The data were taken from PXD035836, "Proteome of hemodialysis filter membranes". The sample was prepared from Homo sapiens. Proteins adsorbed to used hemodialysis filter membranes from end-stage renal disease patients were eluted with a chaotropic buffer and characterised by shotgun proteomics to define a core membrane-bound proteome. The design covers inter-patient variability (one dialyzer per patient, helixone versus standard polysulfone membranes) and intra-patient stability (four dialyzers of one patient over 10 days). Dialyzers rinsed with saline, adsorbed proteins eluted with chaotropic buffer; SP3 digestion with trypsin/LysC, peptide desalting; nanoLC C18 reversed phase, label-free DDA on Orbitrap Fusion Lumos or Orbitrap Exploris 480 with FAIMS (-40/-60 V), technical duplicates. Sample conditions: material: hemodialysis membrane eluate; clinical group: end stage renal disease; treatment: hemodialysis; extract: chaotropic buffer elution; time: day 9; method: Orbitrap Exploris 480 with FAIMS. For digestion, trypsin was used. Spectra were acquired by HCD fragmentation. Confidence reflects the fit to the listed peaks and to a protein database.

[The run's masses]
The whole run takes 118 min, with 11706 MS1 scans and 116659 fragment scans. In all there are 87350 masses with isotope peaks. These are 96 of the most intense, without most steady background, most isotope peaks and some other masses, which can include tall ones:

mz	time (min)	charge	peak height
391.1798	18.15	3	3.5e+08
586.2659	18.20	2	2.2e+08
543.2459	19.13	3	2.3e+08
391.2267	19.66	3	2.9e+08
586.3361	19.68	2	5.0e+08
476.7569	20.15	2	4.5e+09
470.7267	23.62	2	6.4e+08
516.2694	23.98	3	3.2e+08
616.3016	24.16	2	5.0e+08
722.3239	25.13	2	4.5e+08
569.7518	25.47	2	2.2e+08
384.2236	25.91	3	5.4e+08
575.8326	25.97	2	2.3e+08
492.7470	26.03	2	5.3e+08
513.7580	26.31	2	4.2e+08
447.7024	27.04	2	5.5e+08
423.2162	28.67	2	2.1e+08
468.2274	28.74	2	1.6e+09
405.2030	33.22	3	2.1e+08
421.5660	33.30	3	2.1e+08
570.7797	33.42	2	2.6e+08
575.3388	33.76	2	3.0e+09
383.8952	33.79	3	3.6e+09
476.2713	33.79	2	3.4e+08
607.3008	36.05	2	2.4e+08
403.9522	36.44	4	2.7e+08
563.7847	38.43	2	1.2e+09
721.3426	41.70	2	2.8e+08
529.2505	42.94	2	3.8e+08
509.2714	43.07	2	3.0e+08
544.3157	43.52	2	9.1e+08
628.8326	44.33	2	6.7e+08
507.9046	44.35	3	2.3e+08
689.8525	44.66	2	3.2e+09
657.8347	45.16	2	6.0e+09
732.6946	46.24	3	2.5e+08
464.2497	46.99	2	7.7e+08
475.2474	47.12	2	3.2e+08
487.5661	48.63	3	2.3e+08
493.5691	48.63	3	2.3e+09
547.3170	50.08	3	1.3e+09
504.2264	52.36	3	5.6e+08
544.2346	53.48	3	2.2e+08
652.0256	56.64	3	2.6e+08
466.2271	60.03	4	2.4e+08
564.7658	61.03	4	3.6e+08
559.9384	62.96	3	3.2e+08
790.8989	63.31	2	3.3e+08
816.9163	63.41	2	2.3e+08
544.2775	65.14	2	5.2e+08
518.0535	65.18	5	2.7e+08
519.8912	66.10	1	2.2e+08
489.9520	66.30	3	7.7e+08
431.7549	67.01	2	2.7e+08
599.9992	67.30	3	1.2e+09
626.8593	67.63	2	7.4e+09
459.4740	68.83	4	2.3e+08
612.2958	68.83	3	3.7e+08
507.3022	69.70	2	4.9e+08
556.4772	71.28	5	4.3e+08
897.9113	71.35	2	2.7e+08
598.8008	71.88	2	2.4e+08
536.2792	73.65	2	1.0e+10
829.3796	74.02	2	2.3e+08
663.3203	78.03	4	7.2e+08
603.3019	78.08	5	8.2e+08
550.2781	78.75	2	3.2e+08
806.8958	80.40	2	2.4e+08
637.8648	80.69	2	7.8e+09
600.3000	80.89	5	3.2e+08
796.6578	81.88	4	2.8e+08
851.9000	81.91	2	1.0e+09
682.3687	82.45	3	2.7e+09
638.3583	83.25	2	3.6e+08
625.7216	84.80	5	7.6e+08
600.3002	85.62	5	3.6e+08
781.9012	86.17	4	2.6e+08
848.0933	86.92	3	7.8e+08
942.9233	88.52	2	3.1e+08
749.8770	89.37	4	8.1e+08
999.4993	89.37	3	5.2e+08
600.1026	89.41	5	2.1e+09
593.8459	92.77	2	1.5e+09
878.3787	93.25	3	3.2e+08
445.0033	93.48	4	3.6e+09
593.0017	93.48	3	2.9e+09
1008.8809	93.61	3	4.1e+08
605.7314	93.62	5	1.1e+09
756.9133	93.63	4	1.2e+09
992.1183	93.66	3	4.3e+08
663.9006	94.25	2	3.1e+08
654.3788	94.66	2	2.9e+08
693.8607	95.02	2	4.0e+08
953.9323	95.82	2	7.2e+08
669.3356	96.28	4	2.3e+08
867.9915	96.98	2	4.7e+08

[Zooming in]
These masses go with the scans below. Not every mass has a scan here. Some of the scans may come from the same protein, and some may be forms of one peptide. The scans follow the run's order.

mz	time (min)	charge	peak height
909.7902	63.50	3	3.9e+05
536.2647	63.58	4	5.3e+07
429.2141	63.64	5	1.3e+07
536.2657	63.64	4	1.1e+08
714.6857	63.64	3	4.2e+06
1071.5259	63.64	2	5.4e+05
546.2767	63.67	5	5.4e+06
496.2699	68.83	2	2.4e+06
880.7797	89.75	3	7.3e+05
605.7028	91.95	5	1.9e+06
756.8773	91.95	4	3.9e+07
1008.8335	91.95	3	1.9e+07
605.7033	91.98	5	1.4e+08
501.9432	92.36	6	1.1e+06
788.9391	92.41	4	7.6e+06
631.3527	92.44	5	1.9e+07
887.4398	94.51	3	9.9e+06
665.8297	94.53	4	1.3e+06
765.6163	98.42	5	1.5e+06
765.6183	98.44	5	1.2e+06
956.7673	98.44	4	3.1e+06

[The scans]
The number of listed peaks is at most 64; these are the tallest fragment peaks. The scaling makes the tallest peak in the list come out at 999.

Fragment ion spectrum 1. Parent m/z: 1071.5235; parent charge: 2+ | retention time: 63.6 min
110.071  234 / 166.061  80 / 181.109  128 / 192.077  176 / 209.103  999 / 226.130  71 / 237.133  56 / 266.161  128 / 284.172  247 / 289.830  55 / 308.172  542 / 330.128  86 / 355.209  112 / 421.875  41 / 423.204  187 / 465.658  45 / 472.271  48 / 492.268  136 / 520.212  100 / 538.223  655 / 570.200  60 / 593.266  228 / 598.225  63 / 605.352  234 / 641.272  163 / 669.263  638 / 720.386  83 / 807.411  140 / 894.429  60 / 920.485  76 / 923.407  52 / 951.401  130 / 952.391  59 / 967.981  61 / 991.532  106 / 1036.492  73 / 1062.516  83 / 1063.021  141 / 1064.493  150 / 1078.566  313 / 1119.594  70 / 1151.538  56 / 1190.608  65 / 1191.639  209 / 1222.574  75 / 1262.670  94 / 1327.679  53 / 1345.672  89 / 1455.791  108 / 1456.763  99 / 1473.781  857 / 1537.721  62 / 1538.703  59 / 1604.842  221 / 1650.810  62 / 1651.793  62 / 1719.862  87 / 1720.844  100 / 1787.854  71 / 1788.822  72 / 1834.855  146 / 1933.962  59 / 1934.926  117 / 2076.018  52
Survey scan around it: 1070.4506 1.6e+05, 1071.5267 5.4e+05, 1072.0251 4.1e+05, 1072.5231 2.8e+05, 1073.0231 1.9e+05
Labelled peaks: y2 at 284.17 | y3 at 355.21 | y4 at 492.27 | y5 at 605.35 | y6 at 720.39 | y7 at 807.41 | y8 at 920.49 | y9 at 991.53 | y10 at 1078.57 | y11 at 1191.64 | y12 at 1262.67 | y14 at 1473.78 | y15 at 1604.84 | y16 at 1719.86 | y17 at 1834.86 | y18 at 1933.96 | b2 at 209.10 | b3 at 308.17 | b4 at 423.20 | b5 at 538.22 | b6 at 669.26 | b9 at 951.40 | b10 at 1064.49 | b12 at 1222.57 | b15 at 1537.72 | b16 at 1650.81 | b17 at 1787.85 | b17++ at 894.43 | y2-H2O at 266.16 | y14-H2O at 1455.79 | y14-NH3 at 1456.76 | b5-H2O at 520.21 | a2 at 181.11 | a6 at 641.27 | a9 at 923.41 | a10 at 1036.49 | prec-H2O++ at 1062.52 | prec-NH3++ at 1063.02 | int HV at 237.13 | int VDD at 330.13 | immonium H at 110.07
ID: AHVDDMPNALSALSDLHAHK
Chance of being right: 99%
Could also be: none in contention
Source protein: Hemoglobin subunit alpha (HBA1, P69905) (or a close relative)

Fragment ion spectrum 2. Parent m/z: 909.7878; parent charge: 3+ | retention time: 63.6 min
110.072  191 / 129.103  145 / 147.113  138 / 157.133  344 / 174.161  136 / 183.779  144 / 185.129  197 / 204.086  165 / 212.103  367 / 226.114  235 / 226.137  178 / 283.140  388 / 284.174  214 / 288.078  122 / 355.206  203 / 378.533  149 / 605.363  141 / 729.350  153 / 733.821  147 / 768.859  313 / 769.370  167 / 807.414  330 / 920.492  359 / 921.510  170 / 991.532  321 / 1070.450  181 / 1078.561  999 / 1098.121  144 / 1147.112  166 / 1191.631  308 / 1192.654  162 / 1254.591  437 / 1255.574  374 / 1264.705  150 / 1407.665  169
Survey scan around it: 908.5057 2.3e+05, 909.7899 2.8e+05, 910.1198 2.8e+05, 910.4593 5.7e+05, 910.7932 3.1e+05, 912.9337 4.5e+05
Compared with scan 1, the neutral mass is about 585.31 Da heavier. Shared peaks include scan 1's y2, y3, y5, y7, y8, y9, y10 and y11. Shifted by that mass: scan 1's b6 to 1254.59 (b12 here).
Labelled peaks: y1 at 147.11 | y2 at 284.17 | y3 at 355.21 | y5 at 605.36 | y7 at 807.41 | y8 at 920.49 | y9 at 991.53 | y10 at 1078.56 | y11 at 1191.63 | b2 at 185.13 | b12 at 1254.59 | b15++ at 768.86 | y1-H2O at 129.10 | a2 at 157.13 | int PN at 212.10 | int PNA at 283.14 | immonium H at 110.07
ID: ALTNAVAHVDDM[+15.9949]PNALSALSDLHAHK
Chance of being right: 80%
Could also be: ALTNAVAH[+15.9949]VDDMPNALSALSDLHAHK 5%
The site of the modification is ambiguous.
Source protein: Hemoglobin subunit alpha (HBA1, P69905) (or a close relative)

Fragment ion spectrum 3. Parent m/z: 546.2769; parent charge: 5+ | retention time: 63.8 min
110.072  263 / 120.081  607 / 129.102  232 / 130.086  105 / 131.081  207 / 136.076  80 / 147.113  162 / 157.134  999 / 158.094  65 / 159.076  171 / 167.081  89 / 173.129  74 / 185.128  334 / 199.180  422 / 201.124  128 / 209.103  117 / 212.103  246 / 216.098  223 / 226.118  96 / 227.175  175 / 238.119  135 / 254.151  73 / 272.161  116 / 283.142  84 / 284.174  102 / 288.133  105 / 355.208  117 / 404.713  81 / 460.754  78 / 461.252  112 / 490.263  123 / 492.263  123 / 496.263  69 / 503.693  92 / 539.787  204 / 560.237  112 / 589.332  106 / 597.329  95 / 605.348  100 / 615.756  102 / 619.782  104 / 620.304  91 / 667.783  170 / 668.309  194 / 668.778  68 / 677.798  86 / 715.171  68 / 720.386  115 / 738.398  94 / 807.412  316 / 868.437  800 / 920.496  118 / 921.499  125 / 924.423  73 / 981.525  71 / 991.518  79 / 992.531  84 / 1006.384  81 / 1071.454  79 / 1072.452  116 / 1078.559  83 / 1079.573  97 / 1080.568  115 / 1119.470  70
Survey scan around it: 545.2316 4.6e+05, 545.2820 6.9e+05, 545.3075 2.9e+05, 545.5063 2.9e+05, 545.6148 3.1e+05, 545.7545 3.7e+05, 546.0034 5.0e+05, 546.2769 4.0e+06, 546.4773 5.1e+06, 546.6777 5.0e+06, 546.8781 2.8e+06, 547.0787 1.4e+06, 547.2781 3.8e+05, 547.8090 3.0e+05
Compared with scan 1, this peptide measures about 585.32 Da heavier. The two peak together, so the shorter may have broken off the longer in the ion source. Recurring here: scan 1's y3, y4, y5, y6, y7, y8, y9 and y10.
Labelled peaks: y1 at 147.11 | y2 at 284.17 | y3 at 355.21 | y4 at 492.26 | y5 at 605.35 | y6 at 720.39 | y7 at 807.41 | y8 at 920.50 | y8++ at 460.75 | y9 at 991.52 | y9++ at 496.26 | y10 at 1078.56 | y10++ at 539.79 | y16++ at 868.44 | b2 at 185.13 | b10 at 992.53 | y1-H2O at 129.10 | y1-NH3 at 130.09 | a2 at 157.13 | int SA-CO at 131.08 | int SA at 159.08 | int LS-CO at 173.13 | int LS at 201.12 | int AH at 209.10 | int PN at 212.10 | int TN at 216.10 | int ALS-H2O at 254.15 | int ALS at 272.16 | int PNA at 283.14 | immonium H at 110.07 | y8 isotope at 921.50
ID: ALTNAVAHVDDM[+15.9949]PNALSALSDLHAHK
Chance of being right: 80%
Could also be: ALTNAVAHVDDMP[+15.9949]NALSALSDLHAHK 10%
The site of the modification is ambiguous.
Source protein: Hemoglobin subunit alpha (HBA1, P69905) (or a close relative)

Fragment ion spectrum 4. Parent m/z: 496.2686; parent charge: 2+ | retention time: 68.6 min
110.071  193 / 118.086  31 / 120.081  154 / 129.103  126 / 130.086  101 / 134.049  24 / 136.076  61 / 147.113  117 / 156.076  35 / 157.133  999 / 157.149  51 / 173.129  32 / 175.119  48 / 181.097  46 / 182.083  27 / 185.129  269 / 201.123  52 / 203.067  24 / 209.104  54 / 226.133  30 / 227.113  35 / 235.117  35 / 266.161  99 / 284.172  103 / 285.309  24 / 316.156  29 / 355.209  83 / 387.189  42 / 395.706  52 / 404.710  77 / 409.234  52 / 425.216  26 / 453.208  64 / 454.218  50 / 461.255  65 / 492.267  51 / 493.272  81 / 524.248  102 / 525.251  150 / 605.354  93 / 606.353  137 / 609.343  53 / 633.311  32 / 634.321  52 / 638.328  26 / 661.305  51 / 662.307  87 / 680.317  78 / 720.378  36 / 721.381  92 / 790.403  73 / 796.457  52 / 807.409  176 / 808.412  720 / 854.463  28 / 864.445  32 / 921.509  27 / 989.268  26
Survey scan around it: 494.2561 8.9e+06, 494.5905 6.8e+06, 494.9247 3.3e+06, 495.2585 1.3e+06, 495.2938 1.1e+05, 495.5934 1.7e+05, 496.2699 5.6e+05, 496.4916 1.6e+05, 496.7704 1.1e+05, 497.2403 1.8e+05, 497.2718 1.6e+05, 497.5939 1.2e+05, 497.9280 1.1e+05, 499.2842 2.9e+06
Against scan 1, this peptide measures about 1150.51 Da lighter. The peaks in common include scan 1's y2, y3, y4, y5, y6 and y7.
Labelled peaks: y1 at 147.11 | y2 at 284.17 | y3 at 355.21 | y4 at 492.27 | y5 at 605.35 | y6 at 720.38 | y7 at 807.41 | b2 at 185.13 | b4 at 387.19 | y1-H2O at 129.10 | y1-NH3 at 130.09 | y2-H2O at 266.16 | a2 at 157.13 | int LS-CO at 173.13 | int LS at 201.12 | int SD at 203.07 | int HA at 209.10 | int SDLH at 453.21 | immonium H at 110.07
ID: ALSDLHAHK
Chance of being right: 99%
Could also be: none in contention
Source protein: Hemoglobin subunit alpha (HBA1, P69905) (or a close relative)

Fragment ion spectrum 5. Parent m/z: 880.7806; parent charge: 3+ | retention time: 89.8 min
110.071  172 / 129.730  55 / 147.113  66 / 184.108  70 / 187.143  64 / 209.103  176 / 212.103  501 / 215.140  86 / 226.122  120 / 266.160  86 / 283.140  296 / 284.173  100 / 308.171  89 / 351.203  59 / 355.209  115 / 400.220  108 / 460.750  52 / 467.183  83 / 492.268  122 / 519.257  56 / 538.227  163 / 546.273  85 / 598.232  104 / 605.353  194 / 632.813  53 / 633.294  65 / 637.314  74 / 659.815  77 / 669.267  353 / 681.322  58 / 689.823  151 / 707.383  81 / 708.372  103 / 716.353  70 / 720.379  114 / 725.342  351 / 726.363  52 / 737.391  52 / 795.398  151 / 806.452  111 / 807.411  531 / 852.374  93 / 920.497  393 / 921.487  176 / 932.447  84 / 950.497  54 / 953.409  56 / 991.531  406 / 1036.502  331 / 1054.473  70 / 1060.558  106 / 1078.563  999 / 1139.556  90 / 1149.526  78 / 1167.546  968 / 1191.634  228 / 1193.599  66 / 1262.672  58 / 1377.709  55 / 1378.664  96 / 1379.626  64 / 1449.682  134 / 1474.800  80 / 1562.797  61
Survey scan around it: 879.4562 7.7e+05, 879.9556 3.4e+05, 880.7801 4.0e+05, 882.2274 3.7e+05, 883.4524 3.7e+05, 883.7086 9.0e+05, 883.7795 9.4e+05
Against scan 1, the neutral mass is about 498.29 Da heavier. The peaks in common include scan 1's y5, y6, y7, y8, y9, y10, y11 and y12. Shifted by that mass: scan 1's b2 to 707.38 (b7 here), b3 to 806.45 (b8 here), b4 to 921.49 (b9 here), b5 to 1036.50 (b10 here), b6 to 1167.55 (b11 here).
Labelled peaks: y1 at 147.11 | y2 at 284.17 | y3 at 355.21 | y4 at 492.27 | y5 at 605.35 | y6 at 720.38 | y7 at 807.41 | y8 at 920.50 | y8++ at 460.75 | y9 at 991.53 | y10 at 1078.56 | y11 at 1191.63 | y12 at 1262.67 | y14++ at 737.39 | b2 at 215.14 | b4 at 400.22 | b7 at 707.38 | b8 at 806.45 | b9 at 921.49 | b10 at 1036.50 | b11 at 1167.55 | b13++ at 689.82 | b14 at 1449.68 | b14++ at 725.34 | y2-H2O at 266.16 | y10-H2O at 1060.56 | b11-H2O at 1149.53 | a2 at 187.14 | a11 at 1139.56 | int PN-CO at 184.11 | int AH at 209.10 | int PN at 212.10 | int PNA at 283.14 | int VAH at 308.17 | immonium H at 110.07
ID: LTNAVAHVDDMPNALSALSDLHAHK
Chance of being right: 99%
Could also be: none in contention
Source protein: Hemoglobin subunit alpha (HBA1, P69905) (or a close relative)

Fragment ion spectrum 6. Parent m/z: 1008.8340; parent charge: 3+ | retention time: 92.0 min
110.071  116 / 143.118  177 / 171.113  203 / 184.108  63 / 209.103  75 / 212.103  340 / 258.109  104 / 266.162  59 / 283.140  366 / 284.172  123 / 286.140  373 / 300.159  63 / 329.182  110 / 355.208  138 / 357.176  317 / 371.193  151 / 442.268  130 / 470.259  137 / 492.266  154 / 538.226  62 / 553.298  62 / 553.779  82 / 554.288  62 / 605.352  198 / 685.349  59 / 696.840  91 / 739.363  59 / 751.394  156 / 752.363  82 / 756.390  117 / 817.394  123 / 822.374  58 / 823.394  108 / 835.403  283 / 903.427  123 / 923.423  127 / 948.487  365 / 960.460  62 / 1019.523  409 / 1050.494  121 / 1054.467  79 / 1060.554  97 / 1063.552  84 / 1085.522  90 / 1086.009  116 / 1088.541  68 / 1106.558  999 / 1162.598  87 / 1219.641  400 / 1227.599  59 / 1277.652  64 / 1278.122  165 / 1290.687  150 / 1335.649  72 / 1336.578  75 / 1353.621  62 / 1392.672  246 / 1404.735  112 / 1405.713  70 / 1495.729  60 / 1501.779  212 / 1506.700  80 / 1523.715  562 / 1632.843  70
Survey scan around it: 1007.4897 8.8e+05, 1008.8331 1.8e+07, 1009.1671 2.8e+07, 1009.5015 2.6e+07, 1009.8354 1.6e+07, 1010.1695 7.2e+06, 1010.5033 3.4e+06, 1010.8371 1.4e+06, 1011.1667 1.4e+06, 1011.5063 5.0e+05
Relative to scan 5, the neutral mass is about 384.16 Da heavier. Shared peaks include that scan's y2, y3, y4 and y5.
Labelled peaks: y2 at 284.17 | y3 at 355.21 | y4 at 492.27 | y5 at 605.35 | y7 at 835.40 | y8 at 948.49 | y9 at 1019.52 | y10 at 1106.56 | y10++ at 553.78 | y11 at 1219.64 | y12 at 1290.69 | y13 at 1404.74 | y14 at 1501.78 | y14++ at 751.39 | y20++ at 1085.52 | y23++ at 1227.60 | y24++ at 1278.12 | b2 at 171.11 | b3 at 286.14 | b4 at 357.18 | b5 at 470.26 | b7 at 685.35 | b8 at 756.39 | b11 at 1063.55 | b13 at 1277.65 | b14 at 1392.67 | b14++ at 696.84 | b15 at 1523.72 | b18++ at 903.43 | b26++ at 1335.65 | y2-H2O at 266.16 | y7-H2O at 817.39 | y10-H2O at 1088.54 | y17-NH3++ at 923.42 | b6-H2O at 553.30 | b8-NH3 at 739.36 | b15-NH3 at 1506.70 | a2 at 143.12 | a4 at 329.18 | a5 at 442.27 | a15 at 1495.73 | int PN-CO at 184.11 | int AH at 209.10 | int PN at 212.10 | int ADA at 258.11 | int PNA at 283.14 | int ADAL at 371.19 | immonium H at 110.07
ID: VADALTNAVAHVDDMPNALSALS[+27.9949]DLHAHK
Chance of being right: 90%
Could also be: none in contention
Source protein: Hemoglobin subunit alpha (HBA1, P69905) (or a close relative)

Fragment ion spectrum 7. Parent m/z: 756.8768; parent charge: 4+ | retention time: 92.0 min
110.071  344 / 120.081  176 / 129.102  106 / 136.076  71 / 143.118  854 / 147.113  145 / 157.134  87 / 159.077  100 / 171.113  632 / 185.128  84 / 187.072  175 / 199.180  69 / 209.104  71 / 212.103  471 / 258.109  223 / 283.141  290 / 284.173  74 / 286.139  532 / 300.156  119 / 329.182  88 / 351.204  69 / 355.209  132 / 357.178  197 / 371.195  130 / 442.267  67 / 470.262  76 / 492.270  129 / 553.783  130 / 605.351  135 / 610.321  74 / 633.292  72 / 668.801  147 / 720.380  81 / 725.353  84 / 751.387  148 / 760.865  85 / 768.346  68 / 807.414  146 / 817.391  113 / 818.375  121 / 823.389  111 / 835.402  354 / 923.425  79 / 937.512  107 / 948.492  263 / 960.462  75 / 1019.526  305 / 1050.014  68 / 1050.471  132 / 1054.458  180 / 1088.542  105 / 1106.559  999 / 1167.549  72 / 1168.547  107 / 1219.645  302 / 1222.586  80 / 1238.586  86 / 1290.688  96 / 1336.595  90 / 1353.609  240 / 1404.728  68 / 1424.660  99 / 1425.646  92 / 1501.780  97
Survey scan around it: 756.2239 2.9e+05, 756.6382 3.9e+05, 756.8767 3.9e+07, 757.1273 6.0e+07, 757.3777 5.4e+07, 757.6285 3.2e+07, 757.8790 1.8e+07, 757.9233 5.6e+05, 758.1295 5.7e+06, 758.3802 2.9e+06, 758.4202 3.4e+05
The same neutral mass as scan 6, at another charge and at about the same time. Recurring here: scan 6's y9, y10, y10++, y11, y12, y13, y14 and y14++.
Labelled peaks: y1 at 147.11 | y2 at 284.17 | y3 at 355.21 | y4 at 492.27 | y5 at 605.35 | y6 at 720.38 | y7 at 835.40 | y8 at 948.49 | y9 at 1019.53 | y10 at 1106.56 | y10++ at 553.78 | y11 at 1219.65 | y11++ at 610.32 | y12 at 1290.69 | y13 at 1404.73 | y14 at 1501.78 | y14++ at 751.39 | y19++ at 1050.01 | b2 at 171.11 | b3 at 286.14 | b4 at 357.18 | b5 at 470.26 | y1-H2O at 129.10 | y7-H2O at 817.39 | y7-NH3 at 818.38 | y10-H2O at 1088.54 | y17-NH3++ at 923.43 | a2 at 143.12 | a4 at 329.18 | a5 at 442.27 | int AL-CO at 157.13 | int SA at 159.08 | int AL at 185.13 | int AD at 187.07 | int AH at 209.10 | int PN at 212.10 | int ADA at 258.11 | int PNA at 283.14 | int DAL at 300.16 | int ADAL at 371.20 | immonium H at 110.07
ID: VADALTNAVAHVDDMPNALSALS[+27.9949]DLHAHK
Chance of being right: 90%
Could also be: none in contention
Source protein: Hemoglobin subunit alpha (HBA1, P69905) (or a close relative)

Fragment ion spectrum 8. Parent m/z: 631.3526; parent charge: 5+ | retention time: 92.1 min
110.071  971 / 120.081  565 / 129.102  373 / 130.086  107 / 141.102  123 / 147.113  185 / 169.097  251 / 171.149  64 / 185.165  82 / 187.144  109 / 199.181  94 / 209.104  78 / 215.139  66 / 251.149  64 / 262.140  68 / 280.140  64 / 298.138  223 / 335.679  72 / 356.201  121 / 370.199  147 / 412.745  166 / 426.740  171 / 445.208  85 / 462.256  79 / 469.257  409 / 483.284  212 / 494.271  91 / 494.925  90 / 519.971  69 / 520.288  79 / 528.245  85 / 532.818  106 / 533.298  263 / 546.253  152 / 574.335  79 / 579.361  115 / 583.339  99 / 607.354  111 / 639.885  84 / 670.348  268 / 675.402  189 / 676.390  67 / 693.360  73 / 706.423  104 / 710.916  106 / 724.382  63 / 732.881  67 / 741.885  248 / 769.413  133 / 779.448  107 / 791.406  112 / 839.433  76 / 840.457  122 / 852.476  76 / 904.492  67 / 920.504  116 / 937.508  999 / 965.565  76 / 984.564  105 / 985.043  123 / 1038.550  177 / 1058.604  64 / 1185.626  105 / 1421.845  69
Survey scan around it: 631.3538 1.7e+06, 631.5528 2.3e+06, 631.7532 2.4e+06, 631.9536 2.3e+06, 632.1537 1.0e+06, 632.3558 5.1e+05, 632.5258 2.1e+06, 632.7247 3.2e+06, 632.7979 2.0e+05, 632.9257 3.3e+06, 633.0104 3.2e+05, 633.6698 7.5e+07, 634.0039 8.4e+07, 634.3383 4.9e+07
Labelled peaks: y1 at 147.11 | y2 at 262.14 | y4 at 462.26 | y5 at 533.30 | y6 at 670.35 | y6++ at 335.68 | y7 at 769.41 | y8 at 840.46 | y9 at 937.51 | y9++ at 469.26 | y10 at 1038.55 | y11 at 1185.63 | y13++ at 693.36 | y14++ at 741.89 | y14+++ at 494.93 | y25+++ at 904.49 | b5 at 579.36 | b6++ at 370.20 | b7 at 852.48 | b7++ at 426.74 | b8 at 965.57 | b8++ at 483.28 | b9++ at 532.82 | b10++ at 583.34 | b11++ at 639.89 | b12++ at 675.40 | b13++ at 710.92 | b14++ at 779.45 | b14+++ at 519.97 | b18++ at 984.56 | y1-H2O at 129.10 | y1-NH3 at 130.09 | y14-H2O++ at 732.88 | b10-H2O++ at 574.34 | int PA-CO at 141.10 | int PA at 169.10 | int TL-CO at 187.14 | int AH at 209.10 | int TL at 215.14 | int HL at 251.15 | int AAH at 280.14 | int PAE at 298.14 | int PAEF at 445.21 | int PAEFT at 546.25 | immonium H at 110.07 | immonium F at 120.08
ID: KLLSHC[+57.0215]LLVTLAAHLPAEFTPAVHASLDK
Chance of being right: 99%
Could also be: none in contention
Source protein: Hemoglobin subunit alpha (HBA1, P69905) (or a close relative)

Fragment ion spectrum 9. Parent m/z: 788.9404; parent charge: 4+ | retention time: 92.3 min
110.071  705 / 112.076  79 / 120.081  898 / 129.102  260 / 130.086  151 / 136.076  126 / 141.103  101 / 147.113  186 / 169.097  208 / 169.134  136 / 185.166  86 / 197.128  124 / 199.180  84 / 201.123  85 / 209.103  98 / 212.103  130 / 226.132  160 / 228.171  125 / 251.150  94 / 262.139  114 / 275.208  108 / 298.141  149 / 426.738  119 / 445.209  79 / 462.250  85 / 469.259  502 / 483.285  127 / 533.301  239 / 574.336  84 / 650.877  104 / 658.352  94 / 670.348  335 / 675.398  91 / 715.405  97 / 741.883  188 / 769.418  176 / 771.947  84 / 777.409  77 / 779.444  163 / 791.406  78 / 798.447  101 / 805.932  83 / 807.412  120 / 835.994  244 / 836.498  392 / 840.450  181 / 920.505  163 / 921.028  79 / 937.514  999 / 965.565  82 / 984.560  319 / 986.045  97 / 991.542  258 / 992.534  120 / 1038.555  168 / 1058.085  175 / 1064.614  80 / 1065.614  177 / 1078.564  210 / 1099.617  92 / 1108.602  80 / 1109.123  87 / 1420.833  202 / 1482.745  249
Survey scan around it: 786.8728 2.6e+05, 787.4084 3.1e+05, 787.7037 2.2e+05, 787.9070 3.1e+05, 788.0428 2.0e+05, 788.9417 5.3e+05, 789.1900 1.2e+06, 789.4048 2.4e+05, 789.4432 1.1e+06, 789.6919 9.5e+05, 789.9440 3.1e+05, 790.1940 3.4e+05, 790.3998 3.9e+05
Same neutral mass as scan 8, at another charge and at about the same time. The peaks in common include that scan's y5, y6, y7, y8, y9, y9++, y10 and y14++.
Labelled peaks: y1 at 147.11 | y2 at 262.14 | y4 at 462.25 | y5 at 533.30 | y6 at 670.35 | y7 at 769.42 | y8 at 840.45 | y9 at 937.51 | y9++ at 469.26 | y10 at 1038.56 | y14 at 1482.75 | y14++ at 741.88 | b7++ at 426.74 | b8 at 965.57 | b8++ at 483.29 | b9 at 1064.61 | b12++ at 675.40 | b13 at 1420.83 | b14++ at 779.44 | b15++ at 835.99 | b18++ at 984.56 | b19++ at 1058.09 | b20++ at 1108.60 | y1-H2O at 129.10 | y1-NH3 at 130.09 | b3-H2O++ at 169.13 | b10-H2O++ at 574.34 | b20-H2O++ at 1099.62 | int PA-CO at 141.10 | int PA at 169.10 | int LS at 201.12 | int AH at 209.10 | int HL at 251.15 | int PAE at 298.14 | int PAEF at 445.21 | immonium H at 110.07 | immonium F at 120.08 | b15++ isotope at 836.50
ID: KLLSHC[+57.0215]LLVTLAAHLPAEFTPAVHASLDK
Chance of being right: 99%
Could also be: none in contention
Source protein: Hemoglobin subunit alpha (HBA1, P69905) (or a close relative)

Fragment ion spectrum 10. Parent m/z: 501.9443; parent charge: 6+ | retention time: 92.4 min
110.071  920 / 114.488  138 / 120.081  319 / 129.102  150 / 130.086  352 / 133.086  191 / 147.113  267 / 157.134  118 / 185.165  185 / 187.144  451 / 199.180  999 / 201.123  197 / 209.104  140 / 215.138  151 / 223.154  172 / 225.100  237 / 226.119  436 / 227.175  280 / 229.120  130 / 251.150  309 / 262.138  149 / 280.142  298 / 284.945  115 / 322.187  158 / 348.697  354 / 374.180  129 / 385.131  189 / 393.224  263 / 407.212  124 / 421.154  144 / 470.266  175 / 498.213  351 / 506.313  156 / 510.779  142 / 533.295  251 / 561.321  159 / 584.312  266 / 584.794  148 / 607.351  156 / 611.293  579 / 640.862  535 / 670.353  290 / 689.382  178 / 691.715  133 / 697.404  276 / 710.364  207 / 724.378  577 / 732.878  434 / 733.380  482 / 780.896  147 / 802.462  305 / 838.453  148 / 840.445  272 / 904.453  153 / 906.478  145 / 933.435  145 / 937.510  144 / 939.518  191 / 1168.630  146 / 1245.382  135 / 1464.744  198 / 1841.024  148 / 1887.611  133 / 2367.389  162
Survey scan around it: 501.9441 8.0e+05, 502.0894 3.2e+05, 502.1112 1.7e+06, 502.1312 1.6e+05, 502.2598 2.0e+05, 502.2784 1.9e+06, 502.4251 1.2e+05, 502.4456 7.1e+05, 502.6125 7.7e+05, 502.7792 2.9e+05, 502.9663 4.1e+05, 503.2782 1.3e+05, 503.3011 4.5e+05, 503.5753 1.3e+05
Labelled peaks: y1 at 147.11 | y2 at 262.14 | y5 at 533.30 | y6 at 670.35 | y8 at 840.45 | y9 at 937.51 | y10++ at 510.78 | y11++ at 584.31 | y14 at 1464.74 | y14++ at 732.88 | b2 at 227.18 | b5 at 611.29 | b6 at 724.38 | y1-H2O at 129.10 | y1-NH3 at 130.09 | y15-NH3++ at 780.90 | a2 at 199.18 | int TL-CO at 187.14 | int LS at 201.12 | int AH at 209.10 | int TL at 215.14 | int HL-CO at 223.15 | int SH at 225.10 | int LD at 229.12 | int HL at 251.15 | int AAH at 280.14 | int AHL at 322.19 | int SHC[+57.0215] at 385.13 | int LAAH at 393.22 | int LSHC[+57.0215] at 498.21 | immonium H at 110.07 | immonium F at 120.08 | y14++ isotope at 733.38
ID: LLSHC[+57.0215]LLVTLAAHLPAEFT[-18.0106]PAVHASLDK
Chance of being right: 40%
Could also be: none in contention
Source protein: Hemoglobin subunit alpha (HBA1, P69905) (or a close relative), if the peptide is right

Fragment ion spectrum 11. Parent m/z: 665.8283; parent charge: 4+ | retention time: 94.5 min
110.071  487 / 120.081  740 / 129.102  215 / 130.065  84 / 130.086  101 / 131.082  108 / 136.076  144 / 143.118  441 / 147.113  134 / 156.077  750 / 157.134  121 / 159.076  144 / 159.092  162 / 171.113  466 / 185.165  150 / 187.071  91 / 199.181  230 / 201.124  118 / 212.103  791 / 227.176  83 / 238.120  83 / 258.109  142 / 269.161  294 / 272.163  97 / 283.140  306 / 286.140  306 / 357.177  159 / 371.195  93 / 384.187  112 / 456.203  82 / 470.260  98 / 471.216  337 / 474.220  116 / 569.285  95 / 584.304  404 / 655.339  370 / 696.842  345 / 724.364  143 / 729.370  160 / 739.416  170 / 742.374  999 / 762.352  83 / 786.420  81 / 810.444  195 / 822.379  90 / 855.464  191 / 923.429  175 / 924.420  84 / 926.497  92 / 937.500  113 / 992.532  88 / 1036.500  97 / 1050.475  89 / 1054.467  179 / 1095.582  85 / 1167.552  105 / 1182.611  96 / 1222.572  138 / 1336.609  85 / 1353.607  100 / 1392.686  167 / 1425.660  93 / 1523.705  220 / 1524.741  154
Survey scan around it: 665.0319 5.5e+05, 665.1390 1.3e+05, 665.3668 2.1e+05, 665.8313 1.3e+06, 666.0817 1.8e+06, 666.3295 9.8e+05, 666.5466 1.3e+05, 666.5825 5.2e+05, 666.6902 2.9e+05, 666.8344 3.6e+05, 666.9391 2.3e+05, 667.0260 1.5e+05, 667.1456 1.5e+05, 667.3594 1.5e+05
Against scan 7, the neutral mass is about 364.19 Da lighter. The peaks in common include that scan's b2, b3, b4 and b5. Moved by the same mass: that scan's y7 to 471.22 (y4 here), y8 to 584.30 (y5 here), y9 to 655.34 (y6 here), y10 to 742.37 (y7 here).
Labelled peaks: y1 at 156.08 | y2 at 269.16 | y3 at 384.19 | y4 at 471.22 | y5 at 584.30 | y6 at 655.34 | y7 at 742.37 | b2 at 171.11 | b3 at 286.14 | b4 at 357.18 | b5 at 470.26 | b9 at 855.46 | b10 at 926.50 | b14 at 1392.69 | b14++ at 696.84 | b15 at 1523.71 | b15++ at 762.35 | y7-H2O at 724.36 | y20-H2O++ at 1036.50 | a2 at 143.12 | int SA-CO at 131.08 | int SA at 159.08 | int AD at 187.07 | int LS at 201.12 | int PN at 212.10 | int ADA at 258.11 | int PNA at 283.14 | int ADAL at 371.20 | immonium H at 110.07
ID: VADALTNAVAHVDDMPNALSALSDLH
Chance of being right: 99%
Could also be: none in contention
Source protein: Hemoglobin subunit alpha (HBA1, P69905) (or a close relative)

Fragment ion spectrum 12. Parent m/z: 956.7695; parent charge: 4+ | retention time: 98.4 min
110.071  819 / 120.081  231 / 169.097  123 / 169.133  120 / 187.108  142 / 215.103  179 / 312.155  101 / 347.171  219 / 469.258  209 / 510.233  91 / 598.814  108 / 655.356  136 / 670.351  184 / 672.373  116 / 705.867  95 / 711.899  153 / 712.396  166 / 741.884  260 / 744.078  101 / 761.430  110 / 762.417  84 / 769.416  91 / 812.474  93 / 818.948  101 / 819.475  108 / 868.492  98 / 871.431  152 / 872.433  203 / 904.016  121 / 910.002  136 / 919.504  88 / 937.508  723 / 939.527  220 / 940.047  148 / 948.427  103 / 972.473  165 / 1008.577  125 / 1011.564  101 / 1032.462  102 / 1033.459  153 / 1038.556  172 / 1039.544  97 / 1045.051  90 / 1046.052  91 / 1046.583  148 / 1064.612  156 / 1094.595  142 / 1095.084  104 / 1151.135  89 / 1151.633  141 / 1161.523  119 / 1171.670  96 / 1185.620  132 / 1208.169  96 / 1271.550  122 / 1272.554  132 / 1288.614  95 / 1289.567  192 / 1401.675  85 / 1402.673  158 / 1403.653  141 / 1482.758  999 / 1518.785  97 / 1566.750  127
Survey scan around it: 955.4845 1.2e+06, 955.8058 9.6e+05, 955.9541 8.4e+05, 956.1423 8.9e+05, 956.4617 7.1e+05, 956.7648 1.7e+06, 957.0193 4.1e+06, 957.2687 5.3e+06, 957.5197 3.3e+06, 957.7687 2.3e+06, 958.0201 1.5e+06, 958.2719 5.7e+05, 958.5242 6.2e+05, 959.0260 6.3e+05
Compared with scan 9, the neutral mass is about 671.32 Da heavier. The peaks in common include that scan's y6, y7, y9, y9++, y10, y14 and y14++. Shifted by that mass, divided by the ion's charge: that scan's b8++ to 818.95 (b14++ here).
Labelled peaks: y6 at 670.35 | y7 at 769.42 | y9 at 937.51 | y9++ at 469.26 | y10 at 1038.56 | y11 at 1185.62 | y14 at 1482.76 | y14++ at 741.88 | y20++ at 1045.05 | y21++ at 1094.60 | y22++ at 1151.14 | b2 at 215.10 | b3 at 312.16 | b12++ at 705.87 | b14++ at 818.95 | b19++ at 1046.58 | y9-H2O at 919.50 | b9-H2O at 1008.58 | b16-H2O++ at 910.00 | a2 at 187.11 | int PA at 169.10 | immonium H at 110.07 | immonium F at 120.08 | y22++ isotope at 1151.63
ID: VDPVNFKLLSHC[+57.0215]LLVTLAAHLPAEFTPAVHASLDK
Chance of being right: 90%
Could also be: none in contention
Source protein: Hemoglobin subunit alpha (HBA1, P69905) (or a close relative)

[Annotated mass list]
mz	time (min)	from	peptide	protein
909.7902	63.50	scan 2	ALTNAVAHVDDM[+15.9949]PNALSALSDLHAHK (site uncertain)	HBA1 (or a close relative)
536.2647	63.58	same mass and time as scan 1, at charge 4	AHVDDMPNALSALSDLHAHK	HBA1 (or a close relative)
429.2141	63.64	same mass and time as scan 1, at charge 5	AHVDDMPNALSALSDLHAHK	HBA1 (or a close relative)
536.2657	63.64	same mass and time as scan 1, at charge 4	AHVDDMPNALSALSDLHAHK	HBA1 (or a close relative)
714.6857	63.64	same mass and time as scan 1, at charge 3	AHVDDMPNALSALSDLHAHK	HBA1 (or a close relative)
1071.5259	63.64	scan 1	AHVDDMPNALSALSDLHAHK	HBA1 (or a close relative)
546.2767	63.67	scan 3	ALTNAVAHVDDM[+15.9949]PNALSALSDLHAHK (site uncertain)	HBA1 (or a close relative)
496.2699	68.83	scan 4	ALSDLHAHK	HBA1 (or a close relative)
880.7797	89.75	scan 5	LTNAVAHVDDMPNALSALSDLHAHK	HBA1 (or a close relative)
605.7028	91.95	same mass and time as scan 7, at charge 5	VADALTNAVAHVDDMPNALSALS[+27.9949]DLHAHK	HBA1 (or a close relative)
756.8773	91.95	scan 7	VADALTNAVAHVDDMPNALSALS[+27.9949]DLHAHK	HBA1 (or a close relative)
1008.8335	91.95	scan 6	VADALTNAVAHVDDMPNALSALS[+27.9949]DLHAHK	HBA1 (or a close relative)
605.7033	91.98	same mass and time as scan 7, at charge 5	VADALTNAVAHVDDMPNALSALS[+27.9949]DLHAHK	HBA1 (or a close relative)
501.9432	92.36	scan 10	LLSHC[+57.0215]LLVTLAAHLPAEFT[-18.0106]PAVHASLDK (only a guess)	HBA1 (or a close relative), if the peptide is right
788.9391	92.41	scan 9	KLLSHC[+57.0215]LLVTLAAHLPAEFTPAVHASLDK	HBA1 (or a close relative)
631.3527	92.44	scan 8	KLLSHC[+57.0215]LLVTLAAHLPAEFTPAVHASLDK	HBA1 (or a close relative)
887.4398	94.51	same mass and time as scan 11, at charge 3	VADALTNAVAHVDDMPNALSALSDLH	HBA1 (or a close relative)
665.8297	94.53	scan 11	VADALTNAVAHVDDMPNALSALSDLH	HBA1 (or a close relative)
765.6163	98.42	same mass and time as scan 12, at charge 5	VDPVNFKLLSHC[+57.0215]LLVTLAAHLPAEFTPAVHASLDK	HBA1 (or a close relative)
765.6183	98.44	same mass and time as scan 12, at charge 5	VDPVNFKLLSHC[+57.0215]LLVTLAAHLPAEFTPAVHASLDK	HBA1 (or a close relative)
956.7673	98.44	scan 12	VDPVNFKLLSHC[+57.0215]LLVTLAAHLPAEFTPAVHASLDK	HBA1 (or a close relative)

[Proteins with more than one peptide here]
- Scans 1, 2, 3, 4, 5, 6, 7, 8, 9, 11 and 12: 8 peptides of Hemoglobin subunit alpha (HBA1, P69905). These scans cover residues 63-91 and 94-128 of its 142 residues. Scan 10 may belong here too.